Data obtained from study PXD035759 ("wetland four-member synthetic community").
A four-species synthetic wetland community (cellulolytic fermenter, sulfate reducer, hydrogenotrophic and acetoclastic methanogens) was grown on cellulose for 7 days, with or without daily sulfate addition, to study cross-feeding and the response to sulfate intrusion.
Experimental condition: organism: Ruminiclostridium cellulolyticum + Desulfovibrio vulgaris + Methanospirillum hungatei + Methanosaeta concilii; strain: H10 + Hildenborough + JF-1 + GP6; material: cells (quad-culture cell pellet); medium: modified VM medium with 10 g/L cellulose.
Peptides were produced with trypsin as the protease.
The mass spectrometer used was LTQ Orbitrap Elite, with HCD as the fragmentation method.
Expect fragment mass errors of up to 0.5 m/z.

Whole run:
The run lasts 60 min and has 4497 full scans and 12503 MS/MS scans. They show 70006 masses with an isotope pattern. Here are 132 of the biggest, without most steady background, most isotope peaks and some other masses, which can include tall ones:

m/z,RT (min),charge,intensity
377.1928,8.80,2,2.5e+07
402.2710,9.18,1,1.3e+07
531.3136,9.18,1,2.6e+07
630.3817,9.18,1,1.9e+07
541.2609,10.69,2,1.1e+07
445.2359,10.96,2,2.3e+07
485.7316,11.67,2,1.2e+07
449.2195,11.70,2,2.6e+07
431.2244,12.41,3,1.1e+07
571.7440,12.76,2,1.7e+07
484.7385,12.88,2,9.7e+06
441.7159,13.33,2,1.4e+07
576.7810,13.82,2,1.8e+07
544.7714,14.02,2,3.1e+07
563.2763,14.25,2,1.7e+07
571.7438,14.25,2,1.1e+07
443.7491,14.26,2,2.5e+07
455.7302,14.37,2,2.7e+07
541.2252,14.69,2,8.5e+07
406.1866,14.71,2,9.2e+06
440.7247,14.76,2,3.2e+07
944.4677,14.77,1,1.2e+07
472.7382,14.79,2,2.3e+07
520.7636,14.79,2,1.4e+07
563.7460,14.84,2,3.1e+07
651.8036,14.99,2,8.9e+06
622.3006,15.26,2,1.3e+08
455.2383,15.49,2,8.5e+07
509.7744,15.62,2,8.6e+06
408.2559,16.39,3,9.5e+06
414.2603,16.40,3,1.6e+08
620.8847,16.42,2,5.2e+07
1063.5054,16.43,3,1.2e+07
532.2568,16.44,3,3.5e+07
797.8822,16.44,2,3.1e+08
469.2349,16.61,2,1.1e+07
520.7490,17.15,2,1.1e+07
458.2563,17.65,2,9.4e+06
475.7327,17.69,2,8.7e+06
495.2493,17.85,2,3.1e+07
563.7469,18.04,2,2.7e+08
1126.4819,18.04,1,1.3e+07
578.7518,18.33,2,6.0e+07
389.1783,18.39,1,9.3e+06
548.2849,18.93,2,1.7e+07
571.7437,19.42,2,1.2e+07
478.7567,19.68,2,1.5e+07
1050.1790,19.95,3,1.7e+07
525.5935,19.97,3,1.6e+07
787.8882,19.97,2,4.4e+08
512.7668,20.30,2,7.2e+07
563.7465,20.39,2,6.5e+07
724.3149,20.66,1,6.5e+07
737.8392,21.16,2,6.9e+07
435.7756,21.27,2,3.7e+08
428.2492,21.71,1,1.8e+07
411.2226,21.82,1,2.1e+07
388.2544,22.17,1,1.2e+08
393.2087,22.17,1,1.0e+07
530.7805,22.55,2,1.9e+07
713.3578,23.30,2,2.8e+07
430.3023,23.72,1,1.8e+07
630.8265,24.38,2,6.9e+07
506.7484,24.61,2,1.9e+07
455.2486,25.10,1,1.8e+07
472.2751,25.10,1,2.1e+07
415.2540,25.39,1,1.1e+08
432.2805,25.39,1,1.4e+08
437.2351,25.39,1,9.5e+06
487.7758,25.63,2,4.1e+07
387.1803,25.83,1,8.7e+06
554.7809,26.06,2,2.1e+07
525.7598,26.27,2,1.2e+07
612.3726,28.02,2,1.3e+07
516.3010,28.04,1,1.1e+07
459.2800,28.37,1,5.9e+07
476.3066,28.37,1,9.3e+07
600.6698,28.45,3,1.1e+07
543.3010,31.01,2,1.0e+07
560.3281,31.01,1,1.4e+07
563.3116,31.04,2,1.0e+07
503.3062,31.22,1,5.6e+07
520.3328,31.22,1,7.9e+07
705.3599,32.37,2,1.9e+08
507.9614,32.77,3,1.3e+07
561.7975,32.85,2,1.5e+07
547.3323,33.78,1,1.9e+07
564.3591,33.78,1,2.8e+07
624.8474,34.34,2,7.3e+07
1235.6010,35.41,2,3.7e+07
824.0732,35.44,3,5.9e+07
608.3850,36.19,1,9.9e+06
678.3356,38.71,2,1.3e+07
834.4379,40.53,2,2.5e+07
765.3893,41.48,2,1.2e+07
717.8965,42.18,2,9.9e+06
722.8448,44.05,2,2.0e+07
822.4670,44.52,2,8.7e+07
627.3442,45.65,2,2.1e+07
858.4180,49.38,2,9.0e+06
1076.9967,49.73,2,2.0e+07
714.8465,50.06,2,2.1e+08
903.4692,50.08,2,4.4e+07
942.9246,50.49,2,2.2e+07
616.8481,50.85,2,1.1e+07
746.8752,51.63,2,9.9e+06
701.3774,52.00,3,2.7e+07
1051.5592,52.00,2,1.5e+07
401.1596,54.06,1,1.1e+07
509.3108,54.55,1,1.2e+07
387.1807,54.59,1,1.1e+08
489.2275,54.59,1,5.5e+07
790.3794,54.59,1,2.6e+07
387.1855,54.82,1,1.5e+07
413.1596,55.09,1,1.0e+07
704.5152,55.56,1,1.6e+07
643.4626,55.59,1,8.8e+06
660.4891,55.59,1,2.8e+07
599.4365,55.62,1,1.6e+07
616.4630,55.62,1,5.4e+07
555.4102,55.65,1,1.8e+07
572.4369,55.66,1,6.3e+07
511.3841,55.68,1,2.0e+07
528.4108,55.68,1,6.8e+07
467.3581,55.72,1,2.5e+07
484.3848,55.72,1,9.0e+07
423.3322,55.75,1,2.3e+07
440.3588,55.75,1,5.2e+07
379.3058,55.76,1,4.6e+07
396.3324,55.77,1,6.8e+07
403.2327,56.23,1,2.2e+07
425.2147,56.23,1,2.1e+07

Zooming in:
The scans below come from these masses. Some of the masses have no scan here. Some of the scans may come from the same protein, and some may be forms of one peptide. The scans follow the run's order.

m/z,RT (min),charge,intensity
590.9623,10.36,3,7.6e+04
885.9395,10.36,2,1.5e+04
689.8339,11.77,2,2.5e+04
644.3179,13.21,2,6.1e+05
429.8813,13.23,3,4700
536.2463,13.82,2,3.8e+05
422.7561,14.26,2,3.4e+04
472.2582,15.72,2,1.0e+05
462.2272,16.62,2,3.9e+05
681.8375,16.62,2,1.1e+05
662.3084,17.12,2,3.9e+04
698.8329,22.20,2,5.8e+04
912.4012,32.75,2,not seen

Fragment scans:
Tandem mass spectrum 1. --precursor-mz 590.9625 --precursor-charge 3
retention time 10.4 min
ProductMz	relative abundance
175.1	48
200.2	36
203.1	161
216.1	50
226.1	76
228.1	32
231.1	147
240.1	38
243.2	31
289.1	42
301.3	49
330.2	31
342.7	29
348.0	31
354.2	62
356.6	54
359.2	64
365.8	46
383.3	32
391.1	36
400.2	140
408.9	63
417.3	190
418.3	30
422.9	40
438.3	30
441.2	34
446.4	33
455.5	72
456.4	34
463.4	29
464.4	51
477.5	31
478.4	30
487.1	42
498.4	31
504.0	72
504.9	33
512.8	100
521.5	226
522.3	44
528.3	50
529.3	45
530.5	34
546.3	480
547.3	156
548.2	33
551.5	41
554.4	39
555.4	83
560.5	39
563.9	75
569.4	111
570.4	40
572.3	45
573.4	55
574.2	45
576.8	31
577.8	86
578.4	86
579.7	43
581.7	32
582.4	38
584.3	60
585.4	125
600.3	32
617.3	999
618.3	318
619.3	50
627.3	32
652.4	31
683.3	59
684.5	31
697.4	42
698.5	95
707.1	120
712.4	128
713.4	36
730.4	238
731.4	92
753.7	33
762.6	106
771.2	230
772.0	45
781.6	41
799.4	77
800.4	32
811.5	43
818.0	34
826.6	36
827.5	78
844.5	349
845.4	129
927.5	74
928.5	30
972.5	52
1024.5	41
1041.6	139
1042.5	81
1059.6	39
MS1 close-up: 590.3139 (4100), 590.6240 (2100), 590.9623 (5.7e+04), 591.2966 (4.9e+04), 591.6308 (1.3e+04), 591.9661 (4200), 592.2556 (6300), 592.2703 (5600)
What each peak is: 175.1: y1 +R | 289.1: y2 +N | 417.3: y3 +Q | 546.3: y4 +E | 617.3: y5 +A | 730.4: y6 +L | 844.5: y7 +N | 972.5: y8 +Q | 1059.6: y9 +S | 707.1: y12²⁺ +PQQ | 771.2: y13²⁺ +K | 231.1: b2 +TE | 359.2: b3 +K | 584.3: b5 +PQ | 712.4: b6 +Q | 799.4: b7 +S | 927.5: b8 +Q | 577.8: b10²⁺ +NL | 528.3: y4-H2O | 438.3: b4-H2O | 203.1: a2 | 400.2: b7²⁺ or y3-NH3 | 521.5: b9²⁺ or y9-H2O²⁺ | 1041.6: b9 or y9-H2O | 418.3: y3 13C | 547.3: y4 13C | 618.3: y5 13C | 731.4: y6 13C | 800.4: b7 13C | 845.4: y7 13C | 928.5: b8 13C
Suggested sequence: TEKPQQSQNLAEQNR, high
From: Cobyrinic acid ac-diamide synthase (Ccel_2029, B8I3N2)

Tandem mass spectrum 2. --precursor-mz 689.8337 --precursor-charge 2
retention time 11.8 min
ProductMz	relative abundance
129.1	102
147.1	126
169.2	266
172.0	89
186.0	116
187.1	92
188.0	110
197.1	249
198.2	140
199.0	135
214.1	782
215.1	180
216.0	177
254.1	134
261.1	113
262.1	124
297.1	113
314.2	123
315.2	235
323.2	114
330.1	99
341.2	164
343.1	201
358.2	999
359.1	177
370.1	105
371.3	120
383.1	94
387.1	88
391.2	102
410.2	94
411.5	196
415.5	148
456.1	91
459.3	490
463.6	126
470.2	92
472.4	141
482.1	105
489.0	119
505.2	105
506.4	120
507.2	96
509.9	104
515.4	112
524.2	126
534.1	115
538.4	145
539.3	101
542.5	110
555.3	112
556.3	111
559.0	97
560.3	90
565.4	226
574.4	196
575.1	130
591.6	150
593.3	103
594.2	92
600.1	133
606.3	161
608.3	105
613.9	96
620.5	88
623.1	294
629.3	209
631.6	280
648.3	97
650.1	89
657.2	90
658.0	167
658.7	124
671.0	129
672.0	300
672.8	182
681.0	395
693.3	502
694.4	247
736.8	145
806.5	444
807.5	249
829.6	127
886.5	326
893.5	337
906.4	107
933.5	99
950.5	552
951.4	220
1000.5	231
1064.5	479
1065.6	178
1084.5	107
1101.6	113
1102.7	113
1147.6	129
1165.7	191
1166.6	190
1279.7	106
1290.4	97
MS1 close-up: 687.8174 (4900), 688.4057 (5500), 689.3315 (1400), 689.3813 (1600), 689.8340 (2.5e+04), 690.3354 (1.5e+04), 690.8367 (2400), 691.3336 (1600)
What each peak is: 147.1: y1 +K | 261.1: y2 +N | 358.2: y3 +P | 459.3: y4 +T | 606.3: y5 +M[Oxidation] | 693.3: y6 +S | 806.5: y7 +L | 893.5: y8 +S | 950.5: y9 +G | 1064.5: y10 +N | 1165.7: y11 +T | 1279.7: y12 +N | 214.1: b2 +VN | 315.2: b3 +T | 341.2: y3-NH3 | 197.1: b2-NH3 | 555.3: b6-H2O | 681.0: prec-H2O²⁺ | 359.1: y3 13C | 694.4: y6 13C | 807.5: y7 13C | 951.4: y9 13C | 1065.6: y10 13C
Suggested sequence: VNTNGSLSM[Oxidation]TPNK, high
From: HYR domain-containing protein (Ccel_3197, B8I0G1)

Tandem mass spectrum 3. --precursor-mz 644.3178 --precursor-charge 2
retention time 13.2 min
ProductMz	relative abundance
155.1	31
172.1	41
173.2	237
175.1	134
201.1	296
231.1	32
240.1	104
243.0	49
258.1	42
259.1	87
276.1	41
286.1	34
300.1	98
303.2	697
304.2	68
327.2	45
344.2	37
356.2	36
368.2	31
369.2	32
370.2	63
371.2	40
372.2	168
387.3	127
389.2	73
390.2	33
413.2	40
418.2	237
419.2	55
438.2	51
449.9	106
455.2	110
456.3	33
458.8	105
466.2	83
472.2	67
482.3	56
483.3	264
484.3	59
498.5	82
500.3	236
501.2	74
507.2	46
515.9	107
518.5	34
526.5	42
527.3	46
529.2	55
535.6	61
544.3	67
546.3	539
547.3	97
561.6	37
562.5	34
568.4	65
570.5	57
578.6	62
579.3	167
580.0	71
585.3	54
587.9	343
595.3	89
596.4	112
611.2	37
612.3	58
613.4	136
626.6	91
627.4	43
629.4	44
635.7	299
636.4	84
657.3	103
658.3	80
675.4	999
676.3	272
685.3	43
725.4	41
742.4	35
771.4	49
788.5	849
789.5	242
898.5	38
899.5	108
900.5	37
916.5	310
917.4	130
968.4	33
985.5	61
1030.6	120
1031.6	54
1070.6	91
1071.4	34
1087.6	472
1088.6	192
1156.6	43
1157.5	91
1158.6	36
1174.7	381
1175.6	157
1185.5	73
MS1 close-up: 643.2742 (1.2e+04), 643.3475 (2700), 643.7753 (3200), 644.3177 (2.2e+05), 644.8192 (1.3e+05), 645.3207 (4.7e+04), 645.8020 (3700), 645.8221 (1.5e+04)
What each peak is: 175.1: y1 +R | 303.2: y2 +Q | 418.2: y3 +D | 546.3: y4 +Q | 675.4: y5 +E | 788.5: y6 +L | 916.5: y7 +Q | 458.8: y7²⁺ | 1030.6: y8 +N | 515.9: y8²⁺ | 1087.6: y9 +G | 544.3: y9²⁺ | 1174.7: y10 +S | 587.9: y10²⁺ | 201.1: b2 +IS | 258.1: b3 +G | 372.2: b4 +N | 500.3: b5 +Q | 613.4: b6 +L | 742.4: b7 +E | 985.5: b9 +QD | 286.1: y2-NH3 | 657.3: y5-H2O | 771.4: y6-NH3 | 898.5: y7-H2O | 449.9: y7-H2O²⁺ | 1070.6: y9-NH3 | 1156.6: y10-H2O | 1157.5: y10-NH3 | 240.1: b3-H2O | 482.3: b5-H2O | 483.3: b5-NH3 | 595.3: b6-H2O | 596.4: b6-NH3 | 725.4: b7-NH3 | 968.4: b9-NH3 | 173.2: a2 | 344.2: a4 | 419.2: y3 13C | 484.3: b5-NH3 13C | 501.2: b5 13C | 547.3: y4 13C | 676.3: y5 13C | 789.5: y6 13C | 917.4: y7 13C | 1031.6: y8 13C | 1071.4: y9-NH3 13C | 1088.6: y9 13C | 1158.6: y10-NH3 13C | 1175.6: y10 13C
Suggested sequence: ISGNQLEQDQR, high
From: Protein-arginine kinase (mcsB, B8I5P6)

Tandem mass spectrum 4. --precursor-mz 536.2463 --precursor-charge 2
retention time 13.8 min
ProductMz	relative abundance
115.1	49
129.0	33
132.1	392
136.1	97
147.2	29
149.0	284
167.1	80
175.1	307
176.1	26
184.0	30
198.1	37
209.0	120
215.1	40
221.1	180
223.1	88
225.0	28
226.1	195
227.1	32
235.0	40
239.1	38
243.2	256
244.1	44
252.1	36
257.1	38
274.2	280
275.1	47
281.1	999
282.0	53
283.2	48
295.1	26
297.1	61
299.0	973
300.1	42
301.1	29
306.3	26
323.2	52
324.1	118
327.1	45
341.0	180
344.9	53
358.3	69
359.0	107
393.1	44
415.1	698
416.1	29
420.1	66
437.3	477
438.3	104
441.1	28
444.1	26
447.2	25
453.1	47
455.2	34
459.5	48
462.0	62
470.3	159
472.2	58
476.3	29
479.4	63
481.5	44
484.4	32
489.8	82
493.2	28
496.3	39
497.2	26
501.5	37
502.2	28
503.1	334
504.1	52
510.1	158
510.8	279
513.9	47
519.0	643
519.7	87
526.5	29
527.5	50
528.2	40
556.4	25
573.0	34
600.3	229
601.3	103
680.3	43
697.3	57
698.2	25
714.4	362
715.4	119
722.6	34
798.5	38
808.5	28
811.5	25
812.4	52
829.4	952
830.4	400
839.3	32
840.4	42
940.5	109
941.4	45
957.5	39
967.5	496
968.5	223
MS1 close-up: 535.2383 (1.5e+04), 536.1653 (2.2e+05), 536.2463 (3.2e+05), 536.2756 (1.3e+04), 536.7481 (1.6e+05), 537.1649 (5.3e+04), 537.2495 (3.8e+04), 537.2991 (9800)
What each peak is: 175.1: y1 +R | 274.2: y2 +V | 437.3: y3 +Y | 600.3: y4 +Y | 714.4: y5 +N | 829.4: y6 +D | 415.1: y6²⁺ | 957.5: y7 +Q | 243.2: b2 +NQ | 472.2: b4 +DN | 697.3: y5-NH3 | 812.4: y6-NH3 | 940.5: y7-NH3 | 470.3: y7-H2O²⁺ | 225.0: b2-H2O | 226.1: b2-NH3 | 341.0: b3-NH3 | 455.2: b4-NH3 | 215.1: a2 | 136.1: imm Y | 438.3: y3 13C | 601.3: y4 13C | 698.2: y5-NH3 13C | 715.4: y5 13C | 830.4: y6 13C | 941.4: y7-NH3 13C
Suggested sequence: NQDNYYVR, high
From: Radical SAM domain protein (Ccel_0534, B8I6M4)

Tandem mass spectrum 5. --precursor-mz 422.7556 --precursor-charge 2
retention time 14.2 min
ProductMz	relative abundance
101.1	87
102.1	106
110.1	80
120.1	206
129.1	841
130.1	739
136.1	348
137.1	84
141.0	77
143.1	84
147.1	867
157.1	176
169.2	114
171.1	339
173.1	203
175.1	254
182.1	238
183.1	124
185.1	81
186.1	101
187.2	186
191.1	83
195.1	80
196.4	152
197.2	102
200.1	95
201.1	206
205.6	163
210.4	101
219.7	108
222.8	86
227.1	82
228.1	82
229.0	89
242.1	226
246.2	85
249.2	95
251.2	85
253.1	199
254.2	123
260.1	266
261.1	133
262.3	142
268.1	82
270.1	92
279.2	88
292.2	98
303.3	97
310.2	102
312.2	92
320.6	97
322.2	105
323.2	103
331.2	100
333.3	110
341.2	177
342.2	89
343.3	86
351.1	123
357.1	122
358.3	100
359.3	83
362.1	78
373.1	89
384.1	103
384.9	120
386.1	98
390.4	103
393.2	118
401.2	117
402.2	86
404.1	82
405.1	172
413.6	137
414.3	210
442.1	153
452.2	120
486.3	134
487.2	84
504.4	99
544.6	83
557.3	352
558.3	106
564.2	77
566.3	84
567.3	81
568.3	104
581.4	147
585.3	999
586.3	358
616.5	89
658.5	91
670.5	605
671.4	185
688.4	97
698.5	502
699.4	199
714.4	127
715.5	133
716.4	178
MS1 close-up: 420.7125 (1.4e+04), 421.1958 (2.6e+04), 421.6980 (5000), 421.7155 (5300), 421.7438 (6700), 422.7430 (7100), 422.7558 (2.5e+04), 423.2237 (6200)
What each peak is: 147.1: y1 +K | 260.1: y2 +L | 504.4: y4 +PF | 688.4: y6 +PS | 254.2: b2 +RP | 341.2: b3 +S | 585.3: b5 +PF | 698.5: b6 +L | 568.3: b5-NH3 | 129.1: a1 | 120.1: imm F | 586.3: b5 13C | 699.4: b6 13C
Suggested sequence: RPSPFLK, fairly high
From: Uncharacterized protein (Ccel_3052, B8I912)

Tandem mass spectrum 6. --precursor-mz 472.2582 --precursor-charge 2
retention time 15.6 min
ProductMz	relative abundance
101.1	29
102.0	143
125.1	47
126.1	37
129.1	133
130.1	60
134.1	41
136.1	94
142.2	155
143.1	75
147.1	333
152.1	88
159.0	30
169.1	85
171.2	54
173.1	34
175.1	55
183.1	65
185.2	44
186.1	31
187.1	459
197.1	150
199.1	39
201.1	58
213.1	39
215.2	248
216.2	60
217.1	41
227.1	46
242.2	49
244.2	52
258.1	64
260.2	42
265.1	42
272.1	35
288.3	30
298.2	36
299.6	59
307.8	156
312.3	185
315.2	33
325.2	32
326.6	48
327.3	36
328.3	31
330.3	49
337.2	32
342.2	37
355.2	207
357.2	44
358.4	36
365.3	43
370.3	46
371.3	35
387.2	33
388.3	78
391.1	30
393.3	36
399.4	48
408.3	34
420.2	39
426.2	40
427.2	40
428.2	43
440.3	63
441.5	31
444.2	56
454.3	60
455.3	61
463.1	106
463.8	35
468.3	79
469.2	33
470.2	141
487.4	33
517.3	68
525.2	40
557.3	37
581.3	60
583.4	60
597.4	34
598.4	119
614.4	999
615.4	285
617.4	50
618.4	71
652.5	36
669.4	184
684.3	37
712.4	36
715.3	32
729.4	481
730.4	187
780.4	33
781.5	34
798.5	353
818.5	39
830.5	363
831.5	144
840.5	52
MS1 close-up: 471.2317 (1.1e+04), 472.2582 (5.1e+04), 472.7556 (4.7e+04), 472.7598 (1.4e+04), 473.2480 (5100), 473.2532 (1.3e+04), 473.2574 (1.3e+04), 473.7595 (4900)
What each peak is: 147.1: y1 +K | 260.2: y2 +I | 388.3: y3 +Q | 517.3: y4 +E | 614.4: y5 +P | 307.8: y5²⁺ | 729.4: y6 +D | 830.5: y7 +T | 215.2: b2 +LT | 330.3: b3 +D | 427.2: b4 +P | 684.3: b6 +EQ | 129.1: y1-H2O | 242.2: y2-H2O | 370.3: y3-H2O | 197.1: b2-H2O | 312.3: b3-H2O | 780.4: b7-NH3 | 187.1: a2 | 463.1: prec-H2O²⁺ | 615.4: y5 13C | 730.4: y6 13C | 831.5: y7 13C
Suggested sequence: LTDPEQIK, high
From: Probable transcriptional regulatory protein Ccel_0181 (Ccel_0181, B8I4L5)

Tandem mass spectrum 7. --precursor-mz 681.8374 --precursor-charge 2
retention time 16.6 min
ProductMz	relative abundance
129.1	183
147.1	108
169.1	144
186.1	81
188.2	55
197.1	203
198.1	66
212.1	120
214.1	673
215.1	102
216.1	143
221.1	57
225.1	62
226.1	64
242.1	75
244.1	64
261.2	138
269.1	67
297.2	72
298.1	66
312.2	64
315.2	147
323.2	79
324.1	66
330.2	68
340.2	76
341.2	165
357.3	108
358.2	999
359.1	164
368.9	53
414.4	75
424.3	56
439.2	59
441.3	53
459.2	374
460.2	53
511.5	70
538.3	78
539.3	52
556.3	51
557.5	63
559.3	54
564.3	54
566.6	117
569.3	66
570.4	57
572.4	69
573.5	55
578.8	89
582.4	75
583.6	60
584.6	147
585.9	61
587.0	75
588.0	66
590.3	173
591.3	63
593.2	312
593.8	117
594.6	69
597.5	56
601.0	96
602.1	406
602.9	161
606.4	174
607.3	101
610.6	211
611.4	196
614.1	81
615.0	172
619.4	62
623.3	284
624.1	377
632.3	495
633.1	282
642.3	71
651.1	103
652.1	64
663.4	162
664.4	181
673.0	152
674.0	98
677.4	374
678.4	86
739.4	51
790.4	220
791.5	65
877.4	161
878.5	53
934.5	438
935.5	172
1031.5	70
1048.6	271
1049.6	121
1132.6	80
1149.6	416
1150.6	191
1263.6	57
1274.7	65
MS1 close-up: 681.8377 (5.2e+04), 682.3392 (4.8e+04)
Compared with scan 2, this peptide measures about 15.99 Da lighter. Recurring here: scan 2's b2, b3, y1, y2, y3 and y4. Shifted by that mass: scan 2's y5 to 590.3, y6 to 677.4, y7 to 790.4, y8 to 877.4, y9 to 934.5.
What each peak is: 147.1: y1 +K | 261.2: y2 +N | 358.2: y3 +P | 459.2: y4 +T | 590.3: y5 +M | 677.4: y6 +S | 790.4: y7 +L | 877.4: y8 +S | 439.2: y8²⁺ | 934.5: y9 +G | 1048.6: y10 +N | 1149.6: y11 +T | 1263.6: y12 +N | 632.3: y12²⁺ | 214.1: b2 +VN | 315.2: b3 +T | 129.1: y1-H2O | 244.1: y2-NH3 | 340.2: y3-H2O | 341.2: y3-NH3 | 441.3: y4-H2O | 572.4: y5-H2O | 1031.5: y10-NH3 | 1132.6: y11-NH3 | 197.1: b2-NH3 | 297.2: b3-H2O | 556.3: b6-NH3 | 186.1: a2 | 673.0: prec-H2O²⁺ | 359.1: y3 13C | 460.2: y4 13C | 591.3: y5 13C | 678.4: y6 13C | 791.5: y7 13C | 878.5: y8 13C | 935.5: y9 13C | 1049.6: y10 13C | 1150.6: y11 13C
Suggested sequence: VNTNGSLSMTPNK, high
From: HYR domain-containing protein (Ccel_3197, B8I0G1)

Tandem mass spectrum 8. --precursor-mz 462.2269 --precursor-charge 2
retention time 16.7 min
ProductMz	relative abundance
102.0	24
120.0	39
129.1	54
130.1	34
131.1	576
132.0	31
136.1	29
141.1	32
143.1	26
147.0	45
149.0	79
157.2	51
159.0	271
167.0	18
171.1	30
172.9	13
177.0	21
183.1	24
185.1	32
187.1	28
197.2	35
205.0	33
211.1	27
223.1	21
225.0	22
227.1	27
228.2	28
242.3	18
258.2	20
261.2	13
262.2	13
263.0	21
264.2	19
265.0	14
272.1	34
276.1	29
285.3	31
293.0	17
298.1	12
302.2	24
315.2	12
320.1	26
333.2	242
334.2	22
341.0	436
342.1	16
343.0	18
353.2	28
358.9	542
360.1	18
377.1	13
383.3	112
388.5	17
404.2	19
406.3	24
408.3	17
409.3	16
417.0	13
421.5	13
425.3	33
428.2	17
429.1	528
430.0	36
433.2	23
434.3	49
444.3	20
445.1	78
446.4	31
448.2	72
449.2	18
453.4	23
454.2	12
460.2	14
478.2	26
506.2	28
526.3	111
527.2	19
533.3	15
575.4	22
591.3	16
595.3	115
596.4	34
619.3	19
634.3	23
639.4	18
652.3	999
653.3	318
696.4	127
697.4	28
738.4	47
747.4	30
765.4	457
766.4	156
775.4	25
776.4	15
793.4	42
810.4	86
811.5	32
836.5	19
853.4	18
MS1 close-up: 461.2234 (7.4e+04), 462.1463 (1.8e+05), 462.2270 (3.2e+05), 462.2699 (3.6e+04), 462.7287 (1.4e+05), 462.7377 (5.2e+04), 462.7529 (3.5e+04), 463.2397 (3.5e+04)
What each peak is: 147.0: y1 +K | 276.1: y2 +E | 333.2: y3 +G | 595.3: y5 +FD | 652.3: y6 +G | 765.4: y7 +I | 383.3: y7²⁺ | 159.0: b2 +SA | 272.1: b3 +I | 129.1: y1-H2O | 634.3: y6-H2O | 747.4: y7-H2O | 141.1: b2-H2O | 131.1: a2 | 120.0: imm F | 596.4: y5 13C | 653.3: y6 13C | 766.4: y7 13C
Suggested sequence: SAIGFDGEK, high
From: HYR domain-containing protein (Ccel_3197, B8I0G1)

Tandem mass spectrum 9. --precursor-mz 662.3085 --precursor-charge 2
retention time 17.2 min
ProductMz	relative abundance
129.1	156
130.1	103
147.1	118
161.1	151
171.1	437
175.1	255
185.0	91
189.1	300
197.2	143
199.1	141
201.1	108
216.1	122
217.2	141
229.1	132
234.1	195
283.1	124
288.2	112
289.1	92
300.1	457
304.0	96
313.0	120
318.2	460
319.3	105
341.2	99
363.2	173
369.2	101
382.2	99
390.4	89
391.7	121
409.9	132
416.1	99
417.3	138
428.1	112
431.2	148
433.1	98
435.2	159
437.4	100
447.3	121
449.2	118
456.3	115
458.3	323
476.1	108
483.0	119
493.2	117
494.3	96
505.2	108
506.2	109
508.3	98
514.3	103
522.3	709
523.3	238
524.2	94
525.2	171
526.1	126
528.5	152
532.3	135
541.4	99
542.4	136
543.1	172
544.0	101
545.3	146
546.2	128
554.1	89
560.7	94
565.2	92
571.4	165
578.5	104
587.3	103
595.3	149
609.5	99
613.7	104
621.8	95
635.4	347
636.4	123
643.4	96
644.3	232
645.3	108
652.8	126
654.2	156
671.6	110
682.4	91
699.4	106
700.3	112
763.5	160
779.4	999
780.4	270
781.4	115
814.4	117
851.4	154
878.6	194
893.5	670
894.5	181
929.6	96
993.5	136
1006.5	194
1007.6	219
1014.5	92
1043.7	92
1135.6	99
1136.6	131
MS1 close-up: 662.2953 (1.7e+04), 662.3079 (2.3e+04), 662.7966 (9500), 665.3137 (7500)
What each peak is: 147.1: y1 +K | 234.1: y2 +S | 363.2: y3 +E | 494.3: y4 +M | 595.3: y5 +T | 682.4: y6 +S | 779.4: y7 +P | 390.4: y7²⁺ | 893.5: y8 +N | 447.3: y8²⁺ | 1006.5: y9 +I | 1135.6: y10 +E | 189.1: b2 +TS | 318.2: b3 +E | 431.2: b4 +I | 545.3: b5 +N | 129.1: y1-H2O | 171.1: b2-H2O | 300.1: b3-H2O | 161.1: a2 | 780.4: y7 13C | 894.5: y8 13C
Suggested sequence: TSEINPSTMESK, high
From: HI0933 family protein (Ccel_1733, B8I2U1)

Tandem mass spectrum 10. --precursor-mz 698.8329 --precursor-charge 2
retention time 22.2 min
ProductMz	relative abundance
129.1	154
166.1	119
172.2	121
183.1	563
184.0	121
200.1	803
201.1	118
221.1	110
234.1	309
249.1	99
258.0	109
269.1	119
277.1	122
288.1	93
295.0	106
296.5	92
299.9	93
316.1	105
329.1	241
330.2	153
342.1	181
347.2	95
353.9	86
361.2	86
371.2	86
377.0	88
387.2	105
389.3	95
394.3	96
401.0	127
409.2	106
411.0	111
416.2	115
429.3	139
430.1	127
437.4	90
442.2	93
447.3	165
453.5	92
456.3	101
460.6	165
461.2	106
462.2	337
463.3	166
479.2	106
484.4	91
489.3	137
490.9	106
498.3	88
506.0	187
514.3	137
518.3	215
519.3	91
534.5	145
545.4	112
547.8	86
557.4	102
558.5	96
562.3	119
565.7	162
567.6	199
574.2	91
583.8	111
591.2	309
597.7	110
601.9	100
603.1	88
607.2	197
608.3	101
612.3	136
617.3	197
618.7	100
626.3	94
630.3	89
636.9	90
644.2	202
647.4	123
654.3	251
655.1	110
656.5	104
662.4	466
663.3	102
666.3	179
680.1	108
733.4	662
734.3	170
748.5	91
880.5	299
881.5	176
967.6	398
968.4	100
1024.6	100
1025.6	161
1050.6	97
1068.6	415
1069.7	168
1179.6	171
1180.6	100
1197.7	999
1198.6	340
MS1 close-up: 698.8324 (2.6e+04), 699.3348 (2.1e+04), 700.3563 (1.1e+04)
What each peak is: none made
Suggested sequence: not identified

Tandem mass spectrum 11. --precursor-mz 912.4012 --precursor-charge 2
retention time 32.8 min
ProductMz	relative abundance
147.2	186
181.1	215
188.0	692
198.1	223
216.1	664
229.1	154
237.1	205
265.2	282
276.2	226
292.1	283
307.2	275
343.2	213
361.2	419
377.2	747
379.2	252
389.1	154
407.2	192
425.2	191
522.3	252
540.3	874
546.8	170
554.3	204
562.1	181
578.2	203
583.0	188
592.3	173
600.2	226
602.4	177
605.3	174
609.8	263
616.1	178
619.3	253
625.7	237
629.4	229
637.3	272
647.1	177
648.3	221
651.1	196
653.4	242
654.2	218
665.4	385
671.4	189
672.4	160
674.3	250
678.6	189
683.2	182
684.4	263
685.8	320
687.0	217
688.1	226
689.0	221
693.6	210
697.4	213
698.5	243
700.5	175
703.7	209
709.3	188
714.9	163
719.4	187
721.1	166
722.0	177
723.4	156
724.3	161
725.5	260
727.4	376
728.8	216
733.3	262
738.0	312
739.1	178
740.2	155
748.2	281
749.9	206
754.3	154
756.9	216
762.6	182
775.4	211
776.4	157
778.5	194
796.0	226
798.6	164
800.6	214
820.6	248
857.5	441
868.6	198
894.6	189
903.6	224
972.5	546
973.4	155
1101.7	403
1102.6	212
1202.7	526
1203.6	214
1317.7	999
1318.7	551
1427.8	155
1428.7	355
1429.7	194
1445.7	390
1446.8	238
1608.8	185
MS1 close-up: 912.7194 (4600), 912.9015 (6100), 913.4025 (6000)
What each peak is: 147.2: y1 +K | 276.2: y2 +E | 377.2: y3 +T | 540.3: y4 +Y | 653.4: y5 +I | 800.6: y6 +F | 857.5: y7 +G | 972.5: y8 +D | 1101.7: y9 +E | 1202.7: y10 +T | 1317.7: y11 +D | 1445.7: y12 +Q | 1608.8: y13 +Y | 216.1: b2 +NT | 379.2: b3 +Y | 723.4: b6 +QDT | 522.3: y4-H2O | 198.1: b2-H2O | 361.2: b3-H2O | 605.3: b5-NH3 | 188.0: a2 | 903.6: prec-H2O²⁺ | 973.4: y8 13C | 1102.6: y9 13C | 1203.6: y10 13C | 1318.7: y11 13C | 1446.8: y12 13C
Suggested sequence: NTYQDTEDGFIYTEK, high
From: Uncharacterized protein (Ccel_3052, B8I912)

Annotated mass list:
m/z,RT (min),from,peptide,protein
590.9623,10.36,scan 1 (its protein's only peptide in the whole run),TEKPQQSQNLAEQNR,Cobyrinic acid ac-diamide synthase (B8I3N2) (rests on one peptide)
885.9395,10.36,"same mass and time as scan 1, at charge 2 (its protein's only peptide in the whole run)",TEKPQQSQNLAEQNR,Cobyrinic acid ac-diamide synthase (B8I3N2) (rests on one peptide)
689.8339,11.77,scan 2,VNTNGSLSM[Oxidation]TPNK,HYR domain-containing protein (B8I0G1)
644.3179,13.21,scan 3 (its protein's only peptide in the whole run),ISGNQLEQDQR,mcsB (rests on one peptide)
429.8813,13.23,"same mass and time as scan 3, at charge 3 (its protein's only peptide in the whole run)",ISGNQLEQDQR,mcsB (rests on one peptide)
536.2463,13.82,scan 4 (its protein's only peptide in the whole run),NQDNYYVR,Radical SAM domain protein (B8I6M4) (rests on one peptide)
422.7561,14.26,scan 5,RPSPFLK,Uncharacterized protein (B8I912)
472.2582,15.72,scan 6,LTDPEQIK,Ccel_0181
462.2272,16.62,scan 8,SAIGFDGEK,HYR domain-containing protein (B8I0G1)
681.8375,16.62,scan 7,VNTNGSLSMTPNK,HYR domain-containing protein (B8I0G1)
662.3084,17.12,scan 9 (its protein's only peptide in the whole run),TSEINPSTMESK,HI0933 family protein (B8I2U1) (rests on one peptide)
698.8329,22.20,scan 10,not assigned,-
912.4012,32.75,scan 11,NTYQDTEDGFIYTEK,Uncharacterized protein (B8I912)

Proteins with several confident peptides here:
- Scans 2, 7 and 8: 2 peptides of HYR domain-containing protein (Ccel_3197, B8I0G1). These scans cover residues 179-187 and 399-411 of its 438 residues.
- Scans 5 and 11: 2 peptides of Uncharacterized protein (Ccel_3052, B8I912). These scans cover residues 39-53 and 99-105 of its 109 residues.